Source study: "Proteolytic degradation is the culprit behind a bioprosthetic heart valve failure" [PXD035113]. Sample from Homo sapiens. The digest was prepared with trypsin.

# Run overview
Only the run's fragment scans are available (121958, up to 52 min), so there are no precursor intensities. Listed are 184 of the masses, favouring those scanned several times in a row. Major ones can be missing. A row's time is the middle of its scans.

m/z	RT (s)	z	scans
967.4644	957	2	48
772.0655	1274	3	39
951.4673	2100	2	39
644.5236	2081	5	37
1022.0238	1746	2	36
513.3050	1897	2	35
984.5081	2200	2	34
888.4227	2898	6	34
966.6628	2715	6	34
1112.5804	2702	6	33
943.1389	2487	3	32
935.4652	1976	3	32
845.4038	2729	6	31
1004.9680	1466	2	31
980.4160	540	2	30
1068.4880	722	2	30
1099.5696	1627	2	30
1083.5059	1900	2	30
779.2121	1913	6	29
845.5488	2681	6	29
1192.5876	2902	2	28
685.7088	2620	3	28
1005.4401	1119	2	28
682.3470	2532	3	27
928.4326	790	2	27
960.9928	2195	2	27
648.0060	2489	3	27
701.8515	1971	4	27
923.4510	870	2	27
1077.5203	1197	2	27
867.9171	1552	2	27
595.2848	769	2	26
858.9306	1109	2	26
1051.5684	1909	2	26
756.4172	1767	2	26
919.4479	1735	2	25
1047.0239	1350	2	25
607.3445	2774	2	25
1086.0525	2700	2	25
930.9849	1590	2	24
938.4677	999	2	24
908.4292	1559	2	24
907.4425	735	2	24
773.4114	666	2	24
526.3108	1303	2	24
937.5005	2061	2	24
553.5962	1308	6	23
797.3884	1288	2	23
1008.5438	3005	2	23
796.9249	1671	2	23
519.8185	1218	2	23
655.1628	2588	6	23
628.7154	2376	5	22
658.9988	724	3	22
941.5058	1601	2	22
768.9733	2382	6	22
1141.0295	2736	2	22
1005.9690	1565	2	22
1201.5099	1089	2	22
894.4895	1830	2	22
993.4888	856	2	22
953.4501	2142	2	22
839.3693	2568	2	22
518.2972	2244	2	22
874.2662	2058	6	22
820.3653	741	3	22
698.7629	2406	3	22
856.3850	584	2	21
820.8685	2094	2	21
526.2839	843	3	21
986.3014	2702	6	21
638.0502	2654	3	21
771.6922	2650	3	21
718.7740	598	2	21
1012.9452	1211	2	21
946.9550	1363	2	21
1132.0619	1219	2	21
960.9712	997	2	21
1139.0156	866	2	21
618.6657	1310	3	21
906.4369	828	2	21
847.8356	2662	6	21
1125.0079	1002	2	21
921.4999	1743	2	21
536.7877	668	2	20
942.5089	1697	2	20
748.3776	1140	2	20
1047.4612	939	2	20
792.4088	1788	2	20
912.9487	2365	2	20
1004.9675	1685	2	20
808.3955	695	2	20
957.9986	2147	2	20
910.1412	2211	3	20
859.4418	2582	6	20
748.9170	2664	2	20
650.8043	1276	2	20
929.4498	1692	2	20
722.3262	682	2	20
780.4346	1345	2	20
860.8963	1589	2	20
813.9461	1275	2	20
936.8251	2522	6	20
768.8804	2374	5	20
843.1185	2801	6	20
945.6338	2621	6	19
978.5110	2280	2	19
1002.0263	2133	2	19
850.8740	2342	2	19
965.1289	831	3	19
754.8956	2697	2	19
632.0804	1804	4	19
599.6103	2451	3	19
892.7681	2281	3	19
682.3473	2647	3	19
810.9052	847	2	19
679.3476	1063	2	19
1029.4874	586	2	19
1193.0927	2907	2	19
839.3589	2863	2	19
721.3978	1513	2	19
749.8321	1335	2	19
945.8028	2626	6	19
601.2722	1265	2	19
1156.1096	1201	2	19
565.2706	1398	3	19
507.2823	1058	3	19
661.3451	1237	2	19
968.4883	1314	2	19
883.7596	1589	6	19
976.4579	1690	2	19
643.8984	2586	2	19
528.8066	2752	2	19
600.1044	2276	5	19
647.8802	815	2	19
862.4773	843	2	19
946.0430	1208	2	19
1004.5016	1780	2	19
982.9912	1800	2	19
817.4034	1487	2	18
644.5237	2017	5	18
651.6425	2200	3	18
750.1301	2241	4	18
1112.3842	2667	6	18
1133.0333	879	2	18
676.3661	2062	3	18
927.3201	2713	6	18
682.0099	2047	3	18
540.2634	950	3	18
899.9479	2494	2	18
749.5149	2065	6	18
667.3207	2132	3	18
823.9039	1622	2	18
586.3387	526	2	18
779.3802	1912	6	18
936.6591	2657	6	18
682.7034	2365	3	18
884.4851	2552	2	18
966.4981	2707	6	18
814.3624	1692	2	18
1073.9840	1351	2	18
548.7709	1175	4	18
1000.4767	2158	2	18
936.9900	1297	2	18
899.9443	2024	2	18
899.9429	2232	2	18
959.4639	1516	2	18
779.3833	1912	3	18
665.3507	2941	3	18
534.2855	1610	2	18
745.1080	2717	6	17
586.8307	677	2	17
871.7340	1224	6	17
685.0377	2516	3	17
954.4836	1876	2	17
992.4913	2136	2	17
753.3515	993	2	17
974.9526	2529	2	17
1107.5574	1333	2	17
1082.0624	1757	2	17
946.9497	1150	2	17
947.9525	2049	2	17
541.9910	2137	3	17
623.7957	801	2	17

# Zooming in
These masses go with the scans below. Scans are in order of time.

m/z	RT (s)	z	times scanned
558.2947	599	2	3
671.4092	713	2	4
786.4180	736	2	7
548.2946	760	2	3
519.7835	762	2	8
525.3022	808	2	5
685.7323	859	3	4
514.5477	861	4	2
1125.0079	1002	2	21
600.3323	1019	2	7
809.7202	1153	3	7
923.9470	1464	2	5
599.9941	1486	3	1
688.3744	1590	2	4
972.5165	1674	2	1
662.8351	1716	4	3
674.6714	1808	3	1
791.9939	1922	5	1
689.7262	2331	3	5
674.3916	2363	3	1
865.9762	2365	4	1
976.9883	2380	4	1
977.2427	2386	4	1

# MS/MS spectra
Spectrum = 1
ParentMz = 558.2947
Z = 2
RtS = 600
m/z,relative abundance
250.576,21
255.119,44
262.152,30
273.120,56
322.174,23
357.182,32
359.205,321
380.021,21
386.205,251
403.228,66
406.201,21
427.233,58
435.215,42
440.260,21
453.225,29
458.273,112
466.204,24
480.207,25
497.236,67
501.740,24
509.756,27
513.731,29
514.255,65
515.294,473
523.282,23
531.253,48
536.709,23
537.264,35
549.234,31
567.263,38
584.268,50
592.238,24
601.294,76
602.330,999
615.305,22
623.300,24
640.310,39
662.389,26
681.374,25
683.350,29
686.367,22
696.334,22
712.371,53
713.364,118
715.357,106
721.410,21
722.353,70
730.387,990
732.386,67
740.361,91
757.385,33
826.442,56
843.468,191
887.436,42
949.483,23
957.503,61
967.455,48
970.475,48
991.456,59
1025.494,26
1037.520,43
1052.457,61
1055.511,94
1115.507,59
Call: [Carbamyl]-ELDLSRPSR
Conf.: 50%
Alternative assignments: none
Assignments:
  602.330 y5
  359.205 y3
  740.361 b6-NH3
  601.294 b5
  514.255 b4
  757.385 b6
  262.152 y2

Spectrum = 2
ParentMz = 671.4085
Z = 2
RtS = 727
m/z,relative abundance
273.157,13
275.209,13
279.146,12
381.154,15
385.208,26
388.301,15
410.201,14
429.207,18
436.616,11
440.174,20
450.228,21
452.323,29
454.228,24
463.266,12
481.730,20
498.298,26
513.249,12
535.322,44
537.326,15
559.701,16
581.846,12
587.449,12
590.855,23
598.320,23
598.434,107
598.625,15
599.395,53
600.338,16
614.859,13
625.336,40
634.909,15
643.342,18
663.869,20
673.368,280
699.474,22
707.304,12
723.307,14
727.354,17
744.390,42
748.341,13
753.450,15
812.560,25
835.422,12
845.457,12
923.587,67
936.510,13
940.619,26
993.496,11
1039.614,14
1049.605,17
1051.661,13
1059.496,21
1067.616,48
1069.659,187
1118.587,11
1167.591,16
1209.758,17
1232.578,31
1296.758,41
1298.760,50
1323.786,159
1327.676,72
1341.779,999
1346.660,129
Call: SK[Carbamidomethyl]EQLTPLIKK
Conf.: 35%
Alternative assignments: [Carbamidomethyl]-SKEQLTPLIKK, 35%
Assignments, taking the likeliest candidate:
  1069.659 y9
  598.434 y5
  923.587 y8-NH3
  1067.616 b9
  744.390 b6
  625.336 b5-H2O
  452.323 internal-PLIK
  940.619 y8
  812.560 y7
  699.474 y6
  643.342 b5
  727.354 b6-NH3
  1049.605 b9-H2O
  1039.614 a9
  275.209 y2
  273.157 b2
  1051.661 y9-H2O
  936.510 b8-H2O

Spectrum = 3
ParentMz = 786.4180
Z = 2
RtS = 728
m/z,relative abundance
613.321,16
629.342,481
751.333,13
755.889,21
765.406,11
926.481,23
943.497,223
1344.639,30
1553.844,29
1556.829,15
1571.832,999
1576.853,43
Call: TRRVDTVDPPYPR
Conf.: 60%
Alternative assignments: none
Assignments:
  1571.832 precursor
  629.342 y5
  943.497 b8
  926.481 b8-NH3

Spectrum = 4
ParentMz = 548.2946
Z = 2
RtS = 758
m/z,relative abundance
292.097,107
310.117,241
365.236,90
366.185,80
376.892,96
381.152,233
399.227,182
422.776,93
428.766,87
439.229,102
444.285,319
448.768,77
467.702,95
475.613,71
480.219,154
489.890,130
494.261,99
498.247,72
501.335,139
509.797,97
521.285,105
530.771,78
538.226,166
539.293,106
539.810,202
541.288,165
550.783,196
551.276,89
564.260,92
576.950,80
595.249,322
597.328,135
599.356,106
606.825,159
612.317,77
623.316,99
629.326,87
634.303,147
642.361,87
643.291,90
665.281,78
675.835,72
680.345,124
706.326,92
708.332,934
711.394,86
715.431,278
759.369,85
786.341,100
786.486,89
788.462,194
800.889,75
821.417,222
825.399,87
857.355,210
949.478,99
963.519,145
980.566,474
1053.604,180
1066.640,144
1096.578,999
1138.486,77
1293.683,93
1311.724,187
Call: DH[Carbamidomethyl]AVDLIQK
Conf.: 50%
Alternative assignments: D[Carbamidomethyl]HAVDLIQK, 15%; [Carbamidomethyl]-DHAVDLIQK, 10%
Assignments, taking the likeliest candidate:
  708.332 b6
  980.566 y8
  595.249 b5
  715.431 y6
  310.117 b2
  381.152 b3
  821.417 b7
  399.227 internal-AVDL
  480.219 b4
  963.519 y8-NH3
  501.335 y4
  539.293 precursor-H2O++
  949.478 b8
  786.486 y7

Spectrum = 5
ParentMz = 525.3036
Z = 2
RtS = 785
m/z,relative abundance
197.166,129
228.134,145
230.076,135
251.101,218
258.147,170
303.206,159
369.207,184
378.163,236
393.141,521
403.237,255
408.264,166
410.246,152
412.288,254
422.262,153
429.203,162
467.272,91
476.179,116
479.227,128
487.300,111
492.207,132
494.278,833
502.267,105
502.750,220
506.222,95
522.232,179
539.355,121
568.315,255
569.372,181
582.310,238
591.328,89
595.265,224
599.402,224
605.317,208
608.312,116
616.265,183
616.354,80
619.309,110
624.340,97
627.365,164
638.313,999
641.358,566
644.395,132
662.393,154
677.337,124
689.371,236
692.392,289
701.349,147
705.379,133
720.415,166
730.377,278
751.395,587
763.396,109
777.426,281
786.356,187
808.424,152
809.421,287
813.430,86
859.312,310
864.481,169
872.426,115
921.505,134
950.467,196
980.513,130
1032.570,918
Call: KLLGQFSEK
Conf.: 25%
Alternative assignments: KGLLSEM[Oxidation]KK, 20%
Assignments, taking the likeliest candidate:
  638.313 y5
  412.288 b4
  258.147 y2-H2O
  808.424 y7
  921.505 y8
  677.337 y6-H2O

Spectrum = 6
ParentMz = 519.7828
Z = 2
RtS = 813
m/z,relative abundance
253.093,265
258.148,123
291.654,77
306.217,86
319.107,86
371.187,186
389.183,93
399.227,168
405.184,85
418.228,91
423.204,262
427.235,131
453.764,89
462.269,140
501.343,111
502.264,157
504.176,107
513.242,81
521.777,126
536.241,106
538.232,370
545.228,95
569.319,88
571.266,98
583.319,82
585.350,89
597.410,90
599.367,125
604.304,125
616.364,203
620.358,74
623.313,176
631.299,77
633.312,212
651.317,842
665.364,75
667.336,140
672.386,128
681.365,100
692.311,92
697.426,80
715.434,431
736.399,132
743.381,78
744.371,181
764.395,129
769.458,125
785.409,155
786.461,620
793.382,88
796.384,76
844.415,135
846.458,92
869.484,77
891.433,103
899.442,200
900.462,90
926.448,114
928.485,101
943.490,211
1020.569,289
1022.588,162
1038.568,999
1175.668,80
Call: DHAVDLIQK
Conf.: 99%
Alternative assignments: none
Assignments:
  651.317 b6
  786.461 y7
  715.434 y6
  538.232 b5
  253.093 b2
  423.204 b4
  616.364 y5
  623.313 a6
  399.227 internal-AVDL
  462.269 y8++
  736.399 a7
  764.395 b7
  769.458 y7-NH3
  258.148 y2-NH3
  501.343 y4
  453.764 y8-NH3++
  405.184 b4-H2O
  697.426 y6-H2O

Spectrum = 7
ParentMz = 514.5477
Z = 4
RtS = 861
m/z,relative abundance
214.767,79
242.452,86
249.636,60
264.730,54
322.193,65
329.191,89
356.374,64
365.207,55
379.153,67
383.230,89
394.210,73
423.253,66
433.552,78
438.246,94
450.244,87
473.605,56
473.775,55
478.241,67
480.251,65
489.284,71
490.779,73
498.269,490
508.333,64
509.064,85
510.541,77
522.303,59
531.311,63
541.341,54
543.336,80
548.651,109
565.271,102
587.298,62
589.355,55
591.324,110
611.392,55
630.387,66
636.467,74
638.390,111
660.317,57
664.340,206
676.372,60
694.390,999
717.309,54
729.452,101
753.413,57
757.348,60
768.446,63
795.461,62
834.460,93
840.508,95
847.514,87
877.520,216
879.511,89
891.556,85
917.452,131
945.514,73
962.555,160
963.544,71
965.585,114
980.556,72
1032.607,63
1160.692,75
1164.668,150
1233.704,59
Call: KVSPHSGVVALTK[Carbamidomethyl]PVPEPR
Conf.: 40%
Alternative assignments: none
Assignments:
  694.390 y6
  498.269 y4
  962.555 b10
  1164.668 y10
  548.651 y15+++
  879.511 y7
  945.514 b10-NH3
  490.779 y8++
  980.556 y8
  963.544 y8-NH3
  478.241 internal-PHSGV
  480.251 y4-H2O
  531.311 b5-H2O
  676.372 y6-H2O
  249.636 y4++

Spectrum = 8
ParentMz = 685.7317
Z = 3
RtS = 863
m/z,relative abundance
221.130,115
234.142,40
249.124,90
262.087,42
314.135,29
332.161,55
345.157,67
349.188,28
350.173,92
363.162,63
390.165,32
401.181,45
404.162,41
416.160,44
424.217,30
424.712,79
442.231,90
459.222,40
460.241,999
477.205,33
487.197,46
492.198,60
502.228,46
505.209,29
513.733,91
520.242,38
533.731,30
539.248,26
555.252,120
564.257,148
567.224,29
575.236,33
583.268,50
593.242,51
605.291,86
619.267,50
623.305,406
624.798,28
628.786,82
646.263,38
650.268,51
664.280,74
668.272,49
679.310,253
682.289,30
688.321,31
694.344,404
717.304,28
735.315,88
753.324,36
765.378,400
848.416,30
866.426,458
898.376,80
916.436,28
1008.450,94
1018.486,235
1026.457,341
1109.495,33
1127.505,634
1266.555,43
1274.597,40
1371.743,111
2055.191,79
Call: KVSPHSGVVALTK[Carbamidomethyl]PVPEPR
Conf.: 10%
Alternative assignments: KVSPH[Carbamidomethyl]SGVVALTKPVPEPR, 10%; K[Carbamidomethyl]VSPHSGVVALTKPVPEPR, 5%
Assignments, taking the likeliest candidate: no assignments

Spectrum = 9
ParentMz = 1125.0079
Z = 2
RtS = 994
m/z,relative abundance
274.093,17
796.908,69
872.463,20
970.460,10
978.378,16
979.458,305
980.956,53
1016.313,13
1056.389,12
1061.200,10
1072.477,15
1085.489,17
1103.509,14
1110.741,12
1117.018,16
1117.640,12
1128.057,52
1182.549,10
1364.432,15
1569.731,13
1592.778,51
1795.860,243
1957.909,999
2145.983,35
Call: none found

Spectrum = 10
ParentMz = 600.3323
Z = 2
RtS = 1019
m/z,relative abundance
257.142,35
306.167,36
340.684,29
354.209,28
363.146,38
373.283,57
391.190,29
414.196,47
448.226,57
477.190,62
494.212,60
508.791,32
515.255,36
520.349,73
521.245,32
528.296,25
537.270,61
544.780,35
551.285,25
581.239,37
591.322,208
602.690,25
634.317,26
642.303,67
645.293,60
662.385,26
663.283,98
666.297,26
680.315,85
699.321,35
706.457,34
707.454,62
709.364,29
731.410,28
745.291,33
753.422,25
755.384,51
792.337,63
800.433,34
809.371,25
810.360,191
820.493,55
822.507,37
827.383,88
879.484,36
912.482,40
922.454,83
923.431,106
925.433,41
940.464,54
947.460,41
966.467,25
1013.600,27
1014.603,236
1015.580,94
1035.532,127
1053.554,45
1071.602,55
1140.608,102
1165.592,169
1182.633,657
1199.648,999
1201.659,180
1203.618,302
Call: QGH[Carbamidomethyl]NSVFLIK
Conf.: 70%
Alternative assignments: none
Assignments:
  591.322 precursor-H2O++
  810.360 b7-NH3
  1035.532 b9-H2O
  923.431 b8-NH3
  663.283 b6-NH3
  827.383 b7
  680.315 b6
  922.454 b8-H2O
  520.349 y4
  477.190 b4-NH3
  494.212 b4
  373.283 y3
  1071.602 y9
  820.493 y7
  940.464 b8
  414.196 b7++
  1053.554 b9
  363.146 b3-NH3
  581.239 b5
  706.457 y6
  809.371 b7-H2O

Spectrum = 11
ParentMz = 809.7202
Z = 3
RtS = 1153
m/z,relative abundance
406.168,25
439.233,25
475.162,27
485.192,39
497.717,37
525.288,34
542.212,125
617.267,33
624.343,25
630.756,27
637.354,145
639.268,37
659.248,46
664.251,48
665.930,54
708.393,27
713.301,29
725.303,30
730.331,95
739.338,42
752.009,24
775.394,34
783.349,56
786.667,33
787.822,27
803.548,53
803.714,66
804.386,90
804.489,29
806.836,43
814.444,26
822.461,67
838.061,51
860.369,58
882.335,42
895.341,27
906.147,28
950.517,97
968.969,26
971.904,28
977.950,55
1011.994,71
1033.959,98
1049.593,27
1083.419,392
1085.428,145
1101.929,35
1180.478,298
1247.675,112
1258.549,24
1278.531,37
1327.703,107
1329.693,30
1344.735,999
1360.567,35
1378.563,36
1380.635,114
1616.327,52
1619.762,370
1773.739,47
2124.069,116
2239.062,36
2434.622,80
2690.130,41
Call: MEYASDASLDPEAPWPPAPRAR
Conf.: 60%
Alternative assignments: none
Assignments:
  1344.735 y12
  1083.419 b10
  1180.478 b11
  1247.675 y11
  1327.703 y12-NH3
  950.517 y8
  803.714 precursor-H2O+++
  624.343 y11++

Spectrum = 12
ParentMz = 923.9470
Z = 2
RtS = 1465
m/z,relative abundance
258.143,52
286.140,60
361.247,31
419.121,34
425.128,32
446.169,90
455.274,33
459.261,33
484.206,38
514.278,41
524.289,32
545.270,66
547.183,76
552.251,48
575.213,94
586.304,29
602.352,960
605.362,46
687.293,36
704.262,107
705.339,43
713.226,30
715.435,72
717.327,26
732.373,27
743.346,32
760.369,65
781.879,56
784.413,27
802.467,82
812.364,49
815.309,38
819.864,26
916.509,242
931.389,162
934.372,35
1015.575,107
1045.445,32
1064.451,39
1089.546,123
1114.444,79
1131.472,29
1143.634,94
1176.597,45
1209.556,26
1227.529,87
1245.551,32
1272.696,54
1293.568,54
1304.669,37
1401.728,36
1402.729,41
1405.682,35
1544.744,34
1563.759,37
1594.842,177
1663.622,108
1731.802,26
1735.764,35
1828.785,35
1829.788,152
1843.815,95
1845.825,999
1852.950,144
Call: [Carbamidomethyl]-DIC[Carbamidomethyl]EEQVNSLPGSITK
Conf.: 60%
Alternative assignments: D[Carbamidomethyl]IC[Carbamidomethyl]EEQVNSLPGSITK, 15%
Assignments, taking the likeliest candidate:
  602.352 y6
  916.509 y9
  931.389 b7
  704.262 b5
  1015.575 y10
  575.213 b4
  1143.634 y11
  446.169 b3
  1227.529 b10-H2O
  802.467 y8
  1114.444 b9-H2O
  547.183 internal-C[Carbamidomethyl]EEQ
  715.435 y7
  286.140 b2
  1272.696 y12
  258.143 a2
  1402.729 y13 M+1
  1401.728 y13
  1544.744 y14-NH3
  419.121 internal-C[Carbamidomethyl]EE
  1045.445 b8
  1245.551 b10
  361.247 y3

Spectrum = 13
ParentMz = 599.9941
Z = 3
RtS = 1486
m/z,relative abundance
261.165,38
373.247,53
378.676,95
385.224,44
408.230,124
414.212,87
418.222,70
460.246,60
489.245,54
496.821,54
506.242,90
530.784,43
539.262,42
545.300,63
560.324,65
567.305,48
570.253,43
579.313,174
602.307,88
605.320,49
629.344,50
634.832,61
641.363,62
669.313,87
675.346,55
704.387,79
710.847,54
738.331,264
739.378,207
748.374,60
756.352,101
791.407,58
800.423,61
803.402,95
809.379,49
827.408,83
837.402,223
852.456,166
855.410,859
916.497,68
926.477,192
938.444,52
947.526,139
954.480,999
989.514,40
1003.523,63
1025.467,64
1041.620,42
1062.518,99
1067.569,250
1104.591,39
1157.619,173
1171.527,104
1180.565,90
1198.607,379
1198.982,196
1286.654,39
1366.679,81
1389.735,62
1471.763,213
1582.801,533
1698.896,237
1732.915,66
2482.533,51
Call: VVQGKEPAHLMSLFGGK
Conf.: 99%
Alternative assignments: none
Assignments:
  1582.801 y15-NH3
  1698.896 y16
  1471.763 y14
  739.378 y7
  579.313 y11++
  1157.619 y11
  852.456 y8
  408.230 y4
  418.222 y8-NH3++
  641.363 b6
  800.423 y15++
  634.832 y12-H2O++
  791.407 y15-H2O++
  530.784 y10++
  989.514 y9
  1286.654 y12

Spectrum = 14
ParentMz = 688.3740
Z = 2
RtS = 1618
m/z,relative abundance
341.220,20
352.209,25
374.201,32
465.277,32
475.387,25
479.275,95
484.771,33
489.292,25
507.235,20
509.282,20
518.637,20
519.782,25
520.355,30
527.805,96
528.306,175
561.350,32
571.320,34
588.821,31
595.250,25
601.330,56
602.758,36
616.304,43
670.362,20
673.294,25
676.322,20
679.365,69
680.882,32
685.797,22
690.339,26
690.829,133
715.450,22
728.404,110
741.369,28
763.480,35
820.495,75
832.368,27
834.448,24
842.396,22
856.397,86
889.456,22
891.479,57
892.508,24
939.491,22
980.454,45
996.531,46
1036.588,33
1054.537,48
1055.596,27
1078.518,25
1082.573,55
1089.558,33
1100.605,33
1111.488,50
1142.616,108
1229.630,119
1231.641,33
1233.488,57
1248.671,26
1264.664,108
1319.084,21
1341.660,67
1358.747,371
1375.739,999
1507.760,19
Call: FSSPHGKDLLFK
Conf.: 99%
Alternative assignments: none
Assignments:
  1375.739 precursor
  1229.630 b11
  527.805 y9++
  479.275 y8++
  856.397 b8
  820.495 y7
  679.365 precursor-H2O++
  1082.573 b10
  763.480 y6
  571.320 y10++
  1036.588 y9-H2O
  520.355 y4
  741.369 b7

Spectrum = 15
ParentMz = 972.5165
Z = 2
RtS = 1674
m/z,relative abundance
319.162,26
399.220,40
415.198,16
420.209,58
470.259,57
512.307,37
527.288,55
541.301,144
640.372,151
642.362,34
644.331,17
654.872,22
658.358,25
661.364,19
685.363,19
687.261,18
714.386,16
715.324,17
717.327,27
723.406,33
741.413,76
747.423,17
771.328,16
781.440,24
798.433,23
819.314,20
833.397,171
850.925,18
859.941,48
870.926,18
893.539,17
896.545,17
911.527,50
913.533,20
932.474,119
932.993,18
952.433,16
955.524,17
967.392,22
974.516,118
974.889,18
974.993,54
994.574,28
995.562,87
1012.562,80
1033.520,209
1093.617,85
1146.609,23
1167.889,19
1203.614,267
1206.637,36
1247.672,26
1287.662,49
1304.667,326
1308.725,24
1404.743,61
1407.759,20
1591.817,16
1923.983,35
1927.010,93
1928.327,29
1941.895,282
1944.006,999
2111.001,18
Call: LIQDAVTGLTVN[Deamidated]GQITGDK
Conf.: 90%
Alternative assignments: none
Assignments:
  1304.667 y13
  1203.614 y12
  1033.520 y10
  833.397 y8
  640.372 b6
  541.301 b5
  932.474 y9
  1093.617 b11-H2O
  1012.562 b10
  741.413 b7
  420.209 y4
  470.259 b4
  911.527 b9
  1287.662 y13-NH3
  723.406 b7-H2O
  994.574 b10-H2O
  319.162 y3
  1146.609 y11
  798.433 b8
  661.364 y6
  850.925 y17-NH3++
  644.331 y6-NH3

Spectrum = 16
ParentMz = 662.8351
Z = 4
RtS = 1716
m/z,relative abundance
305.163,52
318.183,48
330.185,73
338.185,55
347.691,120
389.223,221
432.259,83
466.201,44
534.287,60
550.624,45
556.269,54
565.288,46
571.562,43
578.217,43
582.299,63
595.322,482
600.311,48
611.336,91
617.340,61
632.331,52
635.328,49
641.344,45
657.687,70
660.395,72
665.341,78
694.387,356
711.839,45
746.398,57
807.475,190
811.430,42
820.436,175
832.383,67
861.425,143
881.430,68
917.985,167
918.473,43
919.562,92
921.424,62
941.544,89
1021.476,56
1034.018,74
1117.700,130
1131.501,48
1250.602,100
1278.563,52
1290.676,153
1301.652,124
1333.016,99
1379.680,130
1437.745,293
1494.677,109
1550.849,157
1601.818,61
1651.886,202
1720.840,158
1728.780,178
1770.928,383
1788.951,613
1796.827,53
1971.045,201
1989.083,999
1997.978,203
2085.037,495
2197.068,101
Call: AYSLFS[Dehydrated]YNTQGRDNELLVYKER
Conf.: 25%
Alternative assignments: AYSLFSYNT[Dehydrated]QGRDNELLVYKER, 10%
Assignments, taking the likeliest candidate:
  595.322 y4
  694.387 y5
  1997.978 y16
  807.475 y6
  1728.780 b15
  917.985 y15++
  347.691 y5++
  2197.068 y18-NH3
  432.259 y3
  1034.018 y17++
  330.185 internal-LFS[Dehydrated]
  582.299 b5
  921.424 b16++
  1601.818 y13-H2O
  746.398 y12++

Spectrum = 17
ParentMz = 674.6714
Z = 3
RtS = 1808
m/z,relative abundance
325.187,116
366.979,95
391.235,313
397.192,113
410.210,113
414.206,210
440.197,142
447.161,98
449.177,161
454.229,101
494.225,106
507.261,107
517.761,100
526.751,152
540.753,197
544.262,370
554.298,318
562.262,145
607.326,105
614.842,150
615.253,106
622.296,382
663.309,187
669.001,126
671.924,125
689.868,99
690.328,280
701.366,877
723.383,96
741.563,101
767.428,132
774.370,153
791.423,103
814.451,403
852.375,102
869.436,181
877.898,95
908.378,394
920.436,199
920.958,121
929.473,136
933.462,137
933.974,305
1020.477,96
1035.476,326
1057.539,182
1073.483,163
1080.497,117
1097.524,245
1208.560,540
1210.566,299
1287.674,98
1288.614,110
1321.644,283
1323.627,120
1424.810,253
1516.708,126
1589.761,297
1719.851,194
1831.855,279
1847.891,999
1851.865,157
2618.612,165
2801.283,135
Call: [Carbamidomethyl]-VQEAHLTEDQIFYFPK
Conf.: 90%
Alternative assignments: none
Assignments:
  1847.891 y15-H2O
  701.366 y5
  1208.560 b10
  814.451 y6
  622.296 b5
  554.298 y4
  391.235 y3
  1321.644 b11
  540.753 b9++
  1719.851 y14-H2O
  1057.539 y8
  869.436 y14++
  933.462 y15++
  669.001 precursor-NH3+++
  1080.497 b9
  410.210 b7-NH3++

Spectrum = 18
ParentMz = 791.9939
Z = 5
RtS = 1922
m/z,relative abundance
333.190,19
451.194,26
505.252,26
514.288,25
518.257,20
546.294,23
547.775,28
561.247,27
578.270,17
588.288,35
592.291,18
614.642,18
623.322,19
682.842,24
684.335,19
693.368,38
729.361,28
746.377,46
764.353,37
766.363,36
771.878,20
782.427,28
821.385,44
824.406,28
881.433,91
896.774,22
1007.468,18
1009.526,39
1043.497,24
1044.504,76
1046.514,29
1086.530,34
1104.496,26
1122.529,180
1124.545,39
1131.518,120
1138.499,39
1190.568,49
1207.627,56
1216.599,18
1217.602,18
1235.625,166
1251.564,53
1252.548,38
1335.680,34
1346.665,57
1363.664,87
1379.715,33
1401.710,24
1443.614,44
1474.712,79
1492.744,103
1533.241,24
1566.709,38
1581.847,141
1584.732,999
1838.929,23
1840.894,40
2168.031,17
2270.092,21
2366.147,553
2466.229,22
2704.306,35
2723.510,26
Call: SGLFHSHLENLQQVPTSELHEQVTLSYGMFENKR
Conf.: 90%
Alternative assignments: none
Assignments:
  2366.147 y20
  1122.529 b10
  1235.625 b11
  1131.518 y9
  881.433 y7
  1363.664 b12
  1474.712 y25++
  1044.504 y8
  1346.665 b12-NH3
  1207.627 a11
  746.377 b13++
  1840.894 y31-H2O++
  693.368 y5
  766.363 b7
  2704.306 y23-NH3
  1335.680 a12
  824.406 y6
  546.294 y4
  1217.602 b11-H2O
  2168.031 y18

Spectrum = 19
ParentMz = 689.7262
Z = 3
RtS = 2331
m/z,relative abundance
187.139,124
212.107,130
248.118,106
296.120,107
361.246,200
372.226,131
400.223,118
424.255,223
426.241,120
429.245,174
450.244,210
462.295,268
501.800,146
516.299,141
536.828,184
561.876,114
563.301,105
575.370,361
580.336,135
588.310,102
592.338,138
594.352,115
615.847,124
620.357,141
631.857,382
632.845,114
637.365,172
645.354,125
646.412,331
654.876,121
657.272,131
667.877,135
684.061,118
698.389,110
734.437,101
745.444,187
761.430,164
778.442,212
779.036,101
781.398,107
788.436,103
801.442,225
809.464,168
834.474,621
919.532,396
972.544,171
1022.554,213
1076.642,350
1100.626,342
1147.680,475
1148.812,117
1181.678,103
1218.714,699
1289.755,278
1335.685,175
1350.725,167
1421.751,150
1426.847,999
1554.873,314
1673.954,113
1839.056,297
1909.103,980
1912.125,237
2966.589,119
Call: ASAGLLGAHAAAIT[Dehydrated]AYALTLTK
Conf.: 85%
Alternative assignments: none
Assignments:
  1909.103 y20
  1218.714 y12
  834.474 y17++
  1147.680 y11
  919.532 y19++
  575.370 y5
  1076.642 y10
  646.412 y6
  1554.873 y16
  1289.755 y13
  462.295 y4
  361.246 y3
  1421.751 b16
  372.226 a5
  212.107 b3-H2O
  684.061 precursor-NH3+++
  400.223 b5

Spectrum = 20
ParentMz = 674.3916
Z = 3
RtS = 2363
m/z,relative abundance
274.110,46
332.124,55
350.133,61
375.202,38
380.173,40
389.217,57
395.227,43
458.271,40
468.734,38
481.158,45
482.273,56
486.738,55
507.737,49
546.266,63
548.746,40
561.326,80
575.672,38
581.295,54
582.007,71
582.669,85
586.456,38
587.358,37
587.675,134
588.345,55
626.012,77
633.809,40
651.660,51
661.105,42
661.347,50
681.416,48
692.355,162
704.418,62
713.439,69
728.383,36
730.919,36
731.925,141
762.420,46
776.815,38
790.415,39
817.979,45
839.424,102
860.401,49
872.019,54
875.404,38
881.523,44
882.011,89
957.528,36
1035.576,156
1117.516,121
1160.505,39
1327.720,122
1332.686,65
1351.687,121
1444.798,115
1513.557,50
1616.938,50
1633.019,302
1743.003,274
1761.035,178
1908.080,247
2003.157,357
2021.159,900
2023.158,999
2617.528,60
Call: LFQGLGKLEYLLLSRN[Deamidated]R
Conf.: 30%
Alternative assignments: none
Assignments:
  2021.159 precursor
  1743.003 y15-H2O
  1908.080 y16
  1761.035 y15
  1035.576 y8
  731.925 y12++
  587.675 y15+++
  389.217 b3

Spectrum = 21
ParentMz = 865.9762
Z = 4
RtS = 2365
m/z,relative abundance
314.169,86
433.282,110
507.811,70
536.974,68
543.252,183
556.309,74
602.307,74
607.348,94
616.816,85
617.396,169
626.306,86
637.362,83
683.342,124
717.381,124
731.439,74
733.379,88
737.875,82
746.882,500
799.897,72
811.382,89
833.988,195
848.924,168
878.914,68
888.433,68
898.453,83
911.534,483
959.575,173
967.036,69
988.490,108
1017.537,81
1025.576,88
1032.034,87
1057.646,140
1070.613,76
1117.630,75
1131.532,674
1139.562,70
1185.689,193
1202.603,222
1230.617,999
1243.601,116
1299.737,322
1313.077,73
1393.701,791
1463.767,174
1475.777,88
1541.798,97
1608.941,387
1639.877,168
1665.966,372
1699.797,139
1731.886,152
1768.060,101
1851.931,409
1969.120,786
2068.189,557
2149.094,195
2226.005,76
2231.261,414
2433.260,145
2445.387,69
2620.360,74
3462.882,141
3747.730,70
Call: KNPREDYLDVYVFGVGPLVNQVNINALASKK
Conf.: 90%
Alternative assignments: none
Assignments:
  1230.617 b10
  1393.701 b11
  1969.120 y19
  1131.532 b9
  2068.189 y20
  746.882 b12++
  911.534 y18++
  2231.261 y21
  1608.941 y15
  1665.966 y16
  1299.737 y12
  1202.603 b21++
  1185.689 y11
  617.396 y6
  848.924 b14++
  1057.646 y10
  433.282 y4
  1541.798 b28-NH3++
  1025.576 y20-H2O++
  1032.034 b18++
  898.453 b15++
  737.875 b12-H2O++
  731.439 y7
  2445.387 y23

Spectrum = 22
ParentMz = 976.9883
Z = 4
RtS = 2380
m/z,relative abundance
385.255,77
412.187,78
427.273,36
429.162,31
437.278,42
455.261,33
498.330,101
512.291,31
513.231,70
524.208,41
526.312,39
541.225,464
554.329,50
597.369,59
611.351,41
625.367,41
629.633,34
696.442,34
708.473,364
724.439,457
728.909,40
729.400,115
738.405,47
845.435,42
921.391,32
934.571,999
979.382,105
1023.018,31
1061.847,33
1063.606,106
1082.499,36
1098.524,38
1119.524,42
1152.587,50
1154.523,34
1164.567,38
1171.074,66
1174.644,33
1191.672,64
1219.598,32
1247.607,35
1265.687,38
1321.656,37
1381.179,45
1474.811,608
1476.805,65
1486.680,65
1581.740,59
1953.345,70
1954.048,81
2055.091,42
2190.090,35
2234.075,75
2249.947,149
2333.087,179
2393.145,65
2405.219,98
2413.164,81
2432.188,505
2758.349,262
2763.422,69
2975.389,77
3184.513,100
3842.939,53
Call: unidentified

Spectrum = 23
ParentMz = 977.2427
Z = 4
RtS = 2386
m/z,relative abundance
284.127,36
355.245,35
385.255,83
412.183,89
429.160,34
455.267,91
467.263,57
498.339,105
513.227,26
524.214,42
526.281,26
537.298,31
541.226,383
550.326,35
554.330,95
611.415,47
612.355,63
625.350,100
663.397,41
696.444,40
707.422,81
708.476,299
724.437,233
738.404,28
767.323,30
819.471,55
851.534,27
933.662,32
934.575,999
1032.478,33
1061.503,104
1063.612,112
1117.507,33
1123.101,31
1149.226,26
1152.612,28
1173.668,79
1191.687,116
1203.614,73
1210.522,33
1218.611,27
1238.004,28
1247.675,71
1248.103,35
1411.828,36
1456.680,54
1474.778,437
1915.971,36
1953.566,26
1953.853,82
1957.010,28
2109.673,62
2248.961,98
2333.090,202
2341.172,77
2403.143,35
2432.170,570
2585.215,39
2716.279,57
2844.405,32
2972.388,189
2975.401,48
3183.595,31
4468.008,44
Call: VVAQGVGIPEDSIFTMADRGEC[Carbamidomethyl]VPGEQEPEPILIPR
Conf.: 90%
Alternative assignments: none
Assignments:
  934.575 y8
  2432.170 b23
  1474.778 y13
  541.226 internal-PGEQE
  708.476 y6
  724.437 b8
  2333.090 b22
  2972.388 b28
  1191.687 y10
  1063.612 y9
  498.339 y4
  1061.503 y28+++
  554.330 b6
  455.267 b5
  412.183 internal-PGEQ
  385.255 y3
  707.422 b8-NH3
  1173.668 y10-H2O
  1247.675 b13-H2O
  611.415 y5
  696.444 a8
  550.326 internal-PEPIL
  429.160 internal-PEDS
  537.298 b6-NH3
  1152.612 b12

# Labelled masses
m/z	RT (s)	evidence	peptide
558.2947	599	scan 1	[Carbamyl]-ELDLSRPSR (uncertain)
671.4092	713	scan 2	SK[Carbamidomethyl]EQLTPLIKK (only a guess)
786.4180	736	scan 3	TRRVDTVDPPYPR (uncertain)
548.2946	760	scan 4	DH[Carbamidomethyl]AVDLIQK (only a guess)
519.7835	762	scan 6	DHAVDLIQK
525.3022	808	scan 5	KLLGQFSEK (only a guess)
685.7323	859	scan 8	KVSPHSGVVALTK[Carbamidomethyl]PVPEPR (only a guess)
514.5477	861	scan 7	KVSPHSGVVALTK[Carbamidomethyl]PVPEPR (only a guess)
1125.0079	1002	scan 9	no label
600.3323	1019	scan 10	QGH[Carbamidomethyl]NSVFLIK (uncertain)
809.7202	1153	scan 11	MEYASDASLDPEAPWPPAPRAR (uncertain)
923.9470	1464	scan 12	[Carbamidomethyl]-DIC[Carbamidomethyl]EEQVNSLPGSITK (uncertain)
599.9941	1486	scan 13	VVQGKEPAHLMSLFGGK
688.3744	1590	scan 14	FSSPHGKDLLFK
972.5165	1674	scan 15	LIQDAVTGLTVN[Deamidated]GQITGDK
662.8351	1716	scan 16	AYSLFS[Dehydrated]YNTQGRDNELLVYKER (only a guess)
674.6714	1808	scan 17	[Carbamidomethyl]-VQEAHLTEDQIFYFPK
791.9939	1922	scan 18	SGLFHSHLENLQQVPTSELHEQVTLSYGMFENKR
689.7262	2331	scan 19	ASAGLLGAHAAAIT[Dehydrated]AYALTLTK
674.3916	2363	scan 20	LFQGLGKLEYLLLSRN[Deamidated]R (only a guess)
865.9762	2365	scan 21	KNPREDYLDVYVFGVGPLVNQVNINALASKK
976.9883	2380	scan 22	no label
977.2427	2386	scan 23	VVAQGVGIPEDSIFTMADRGEC[Carbamidomethyl]VPGEQEPEPILIPR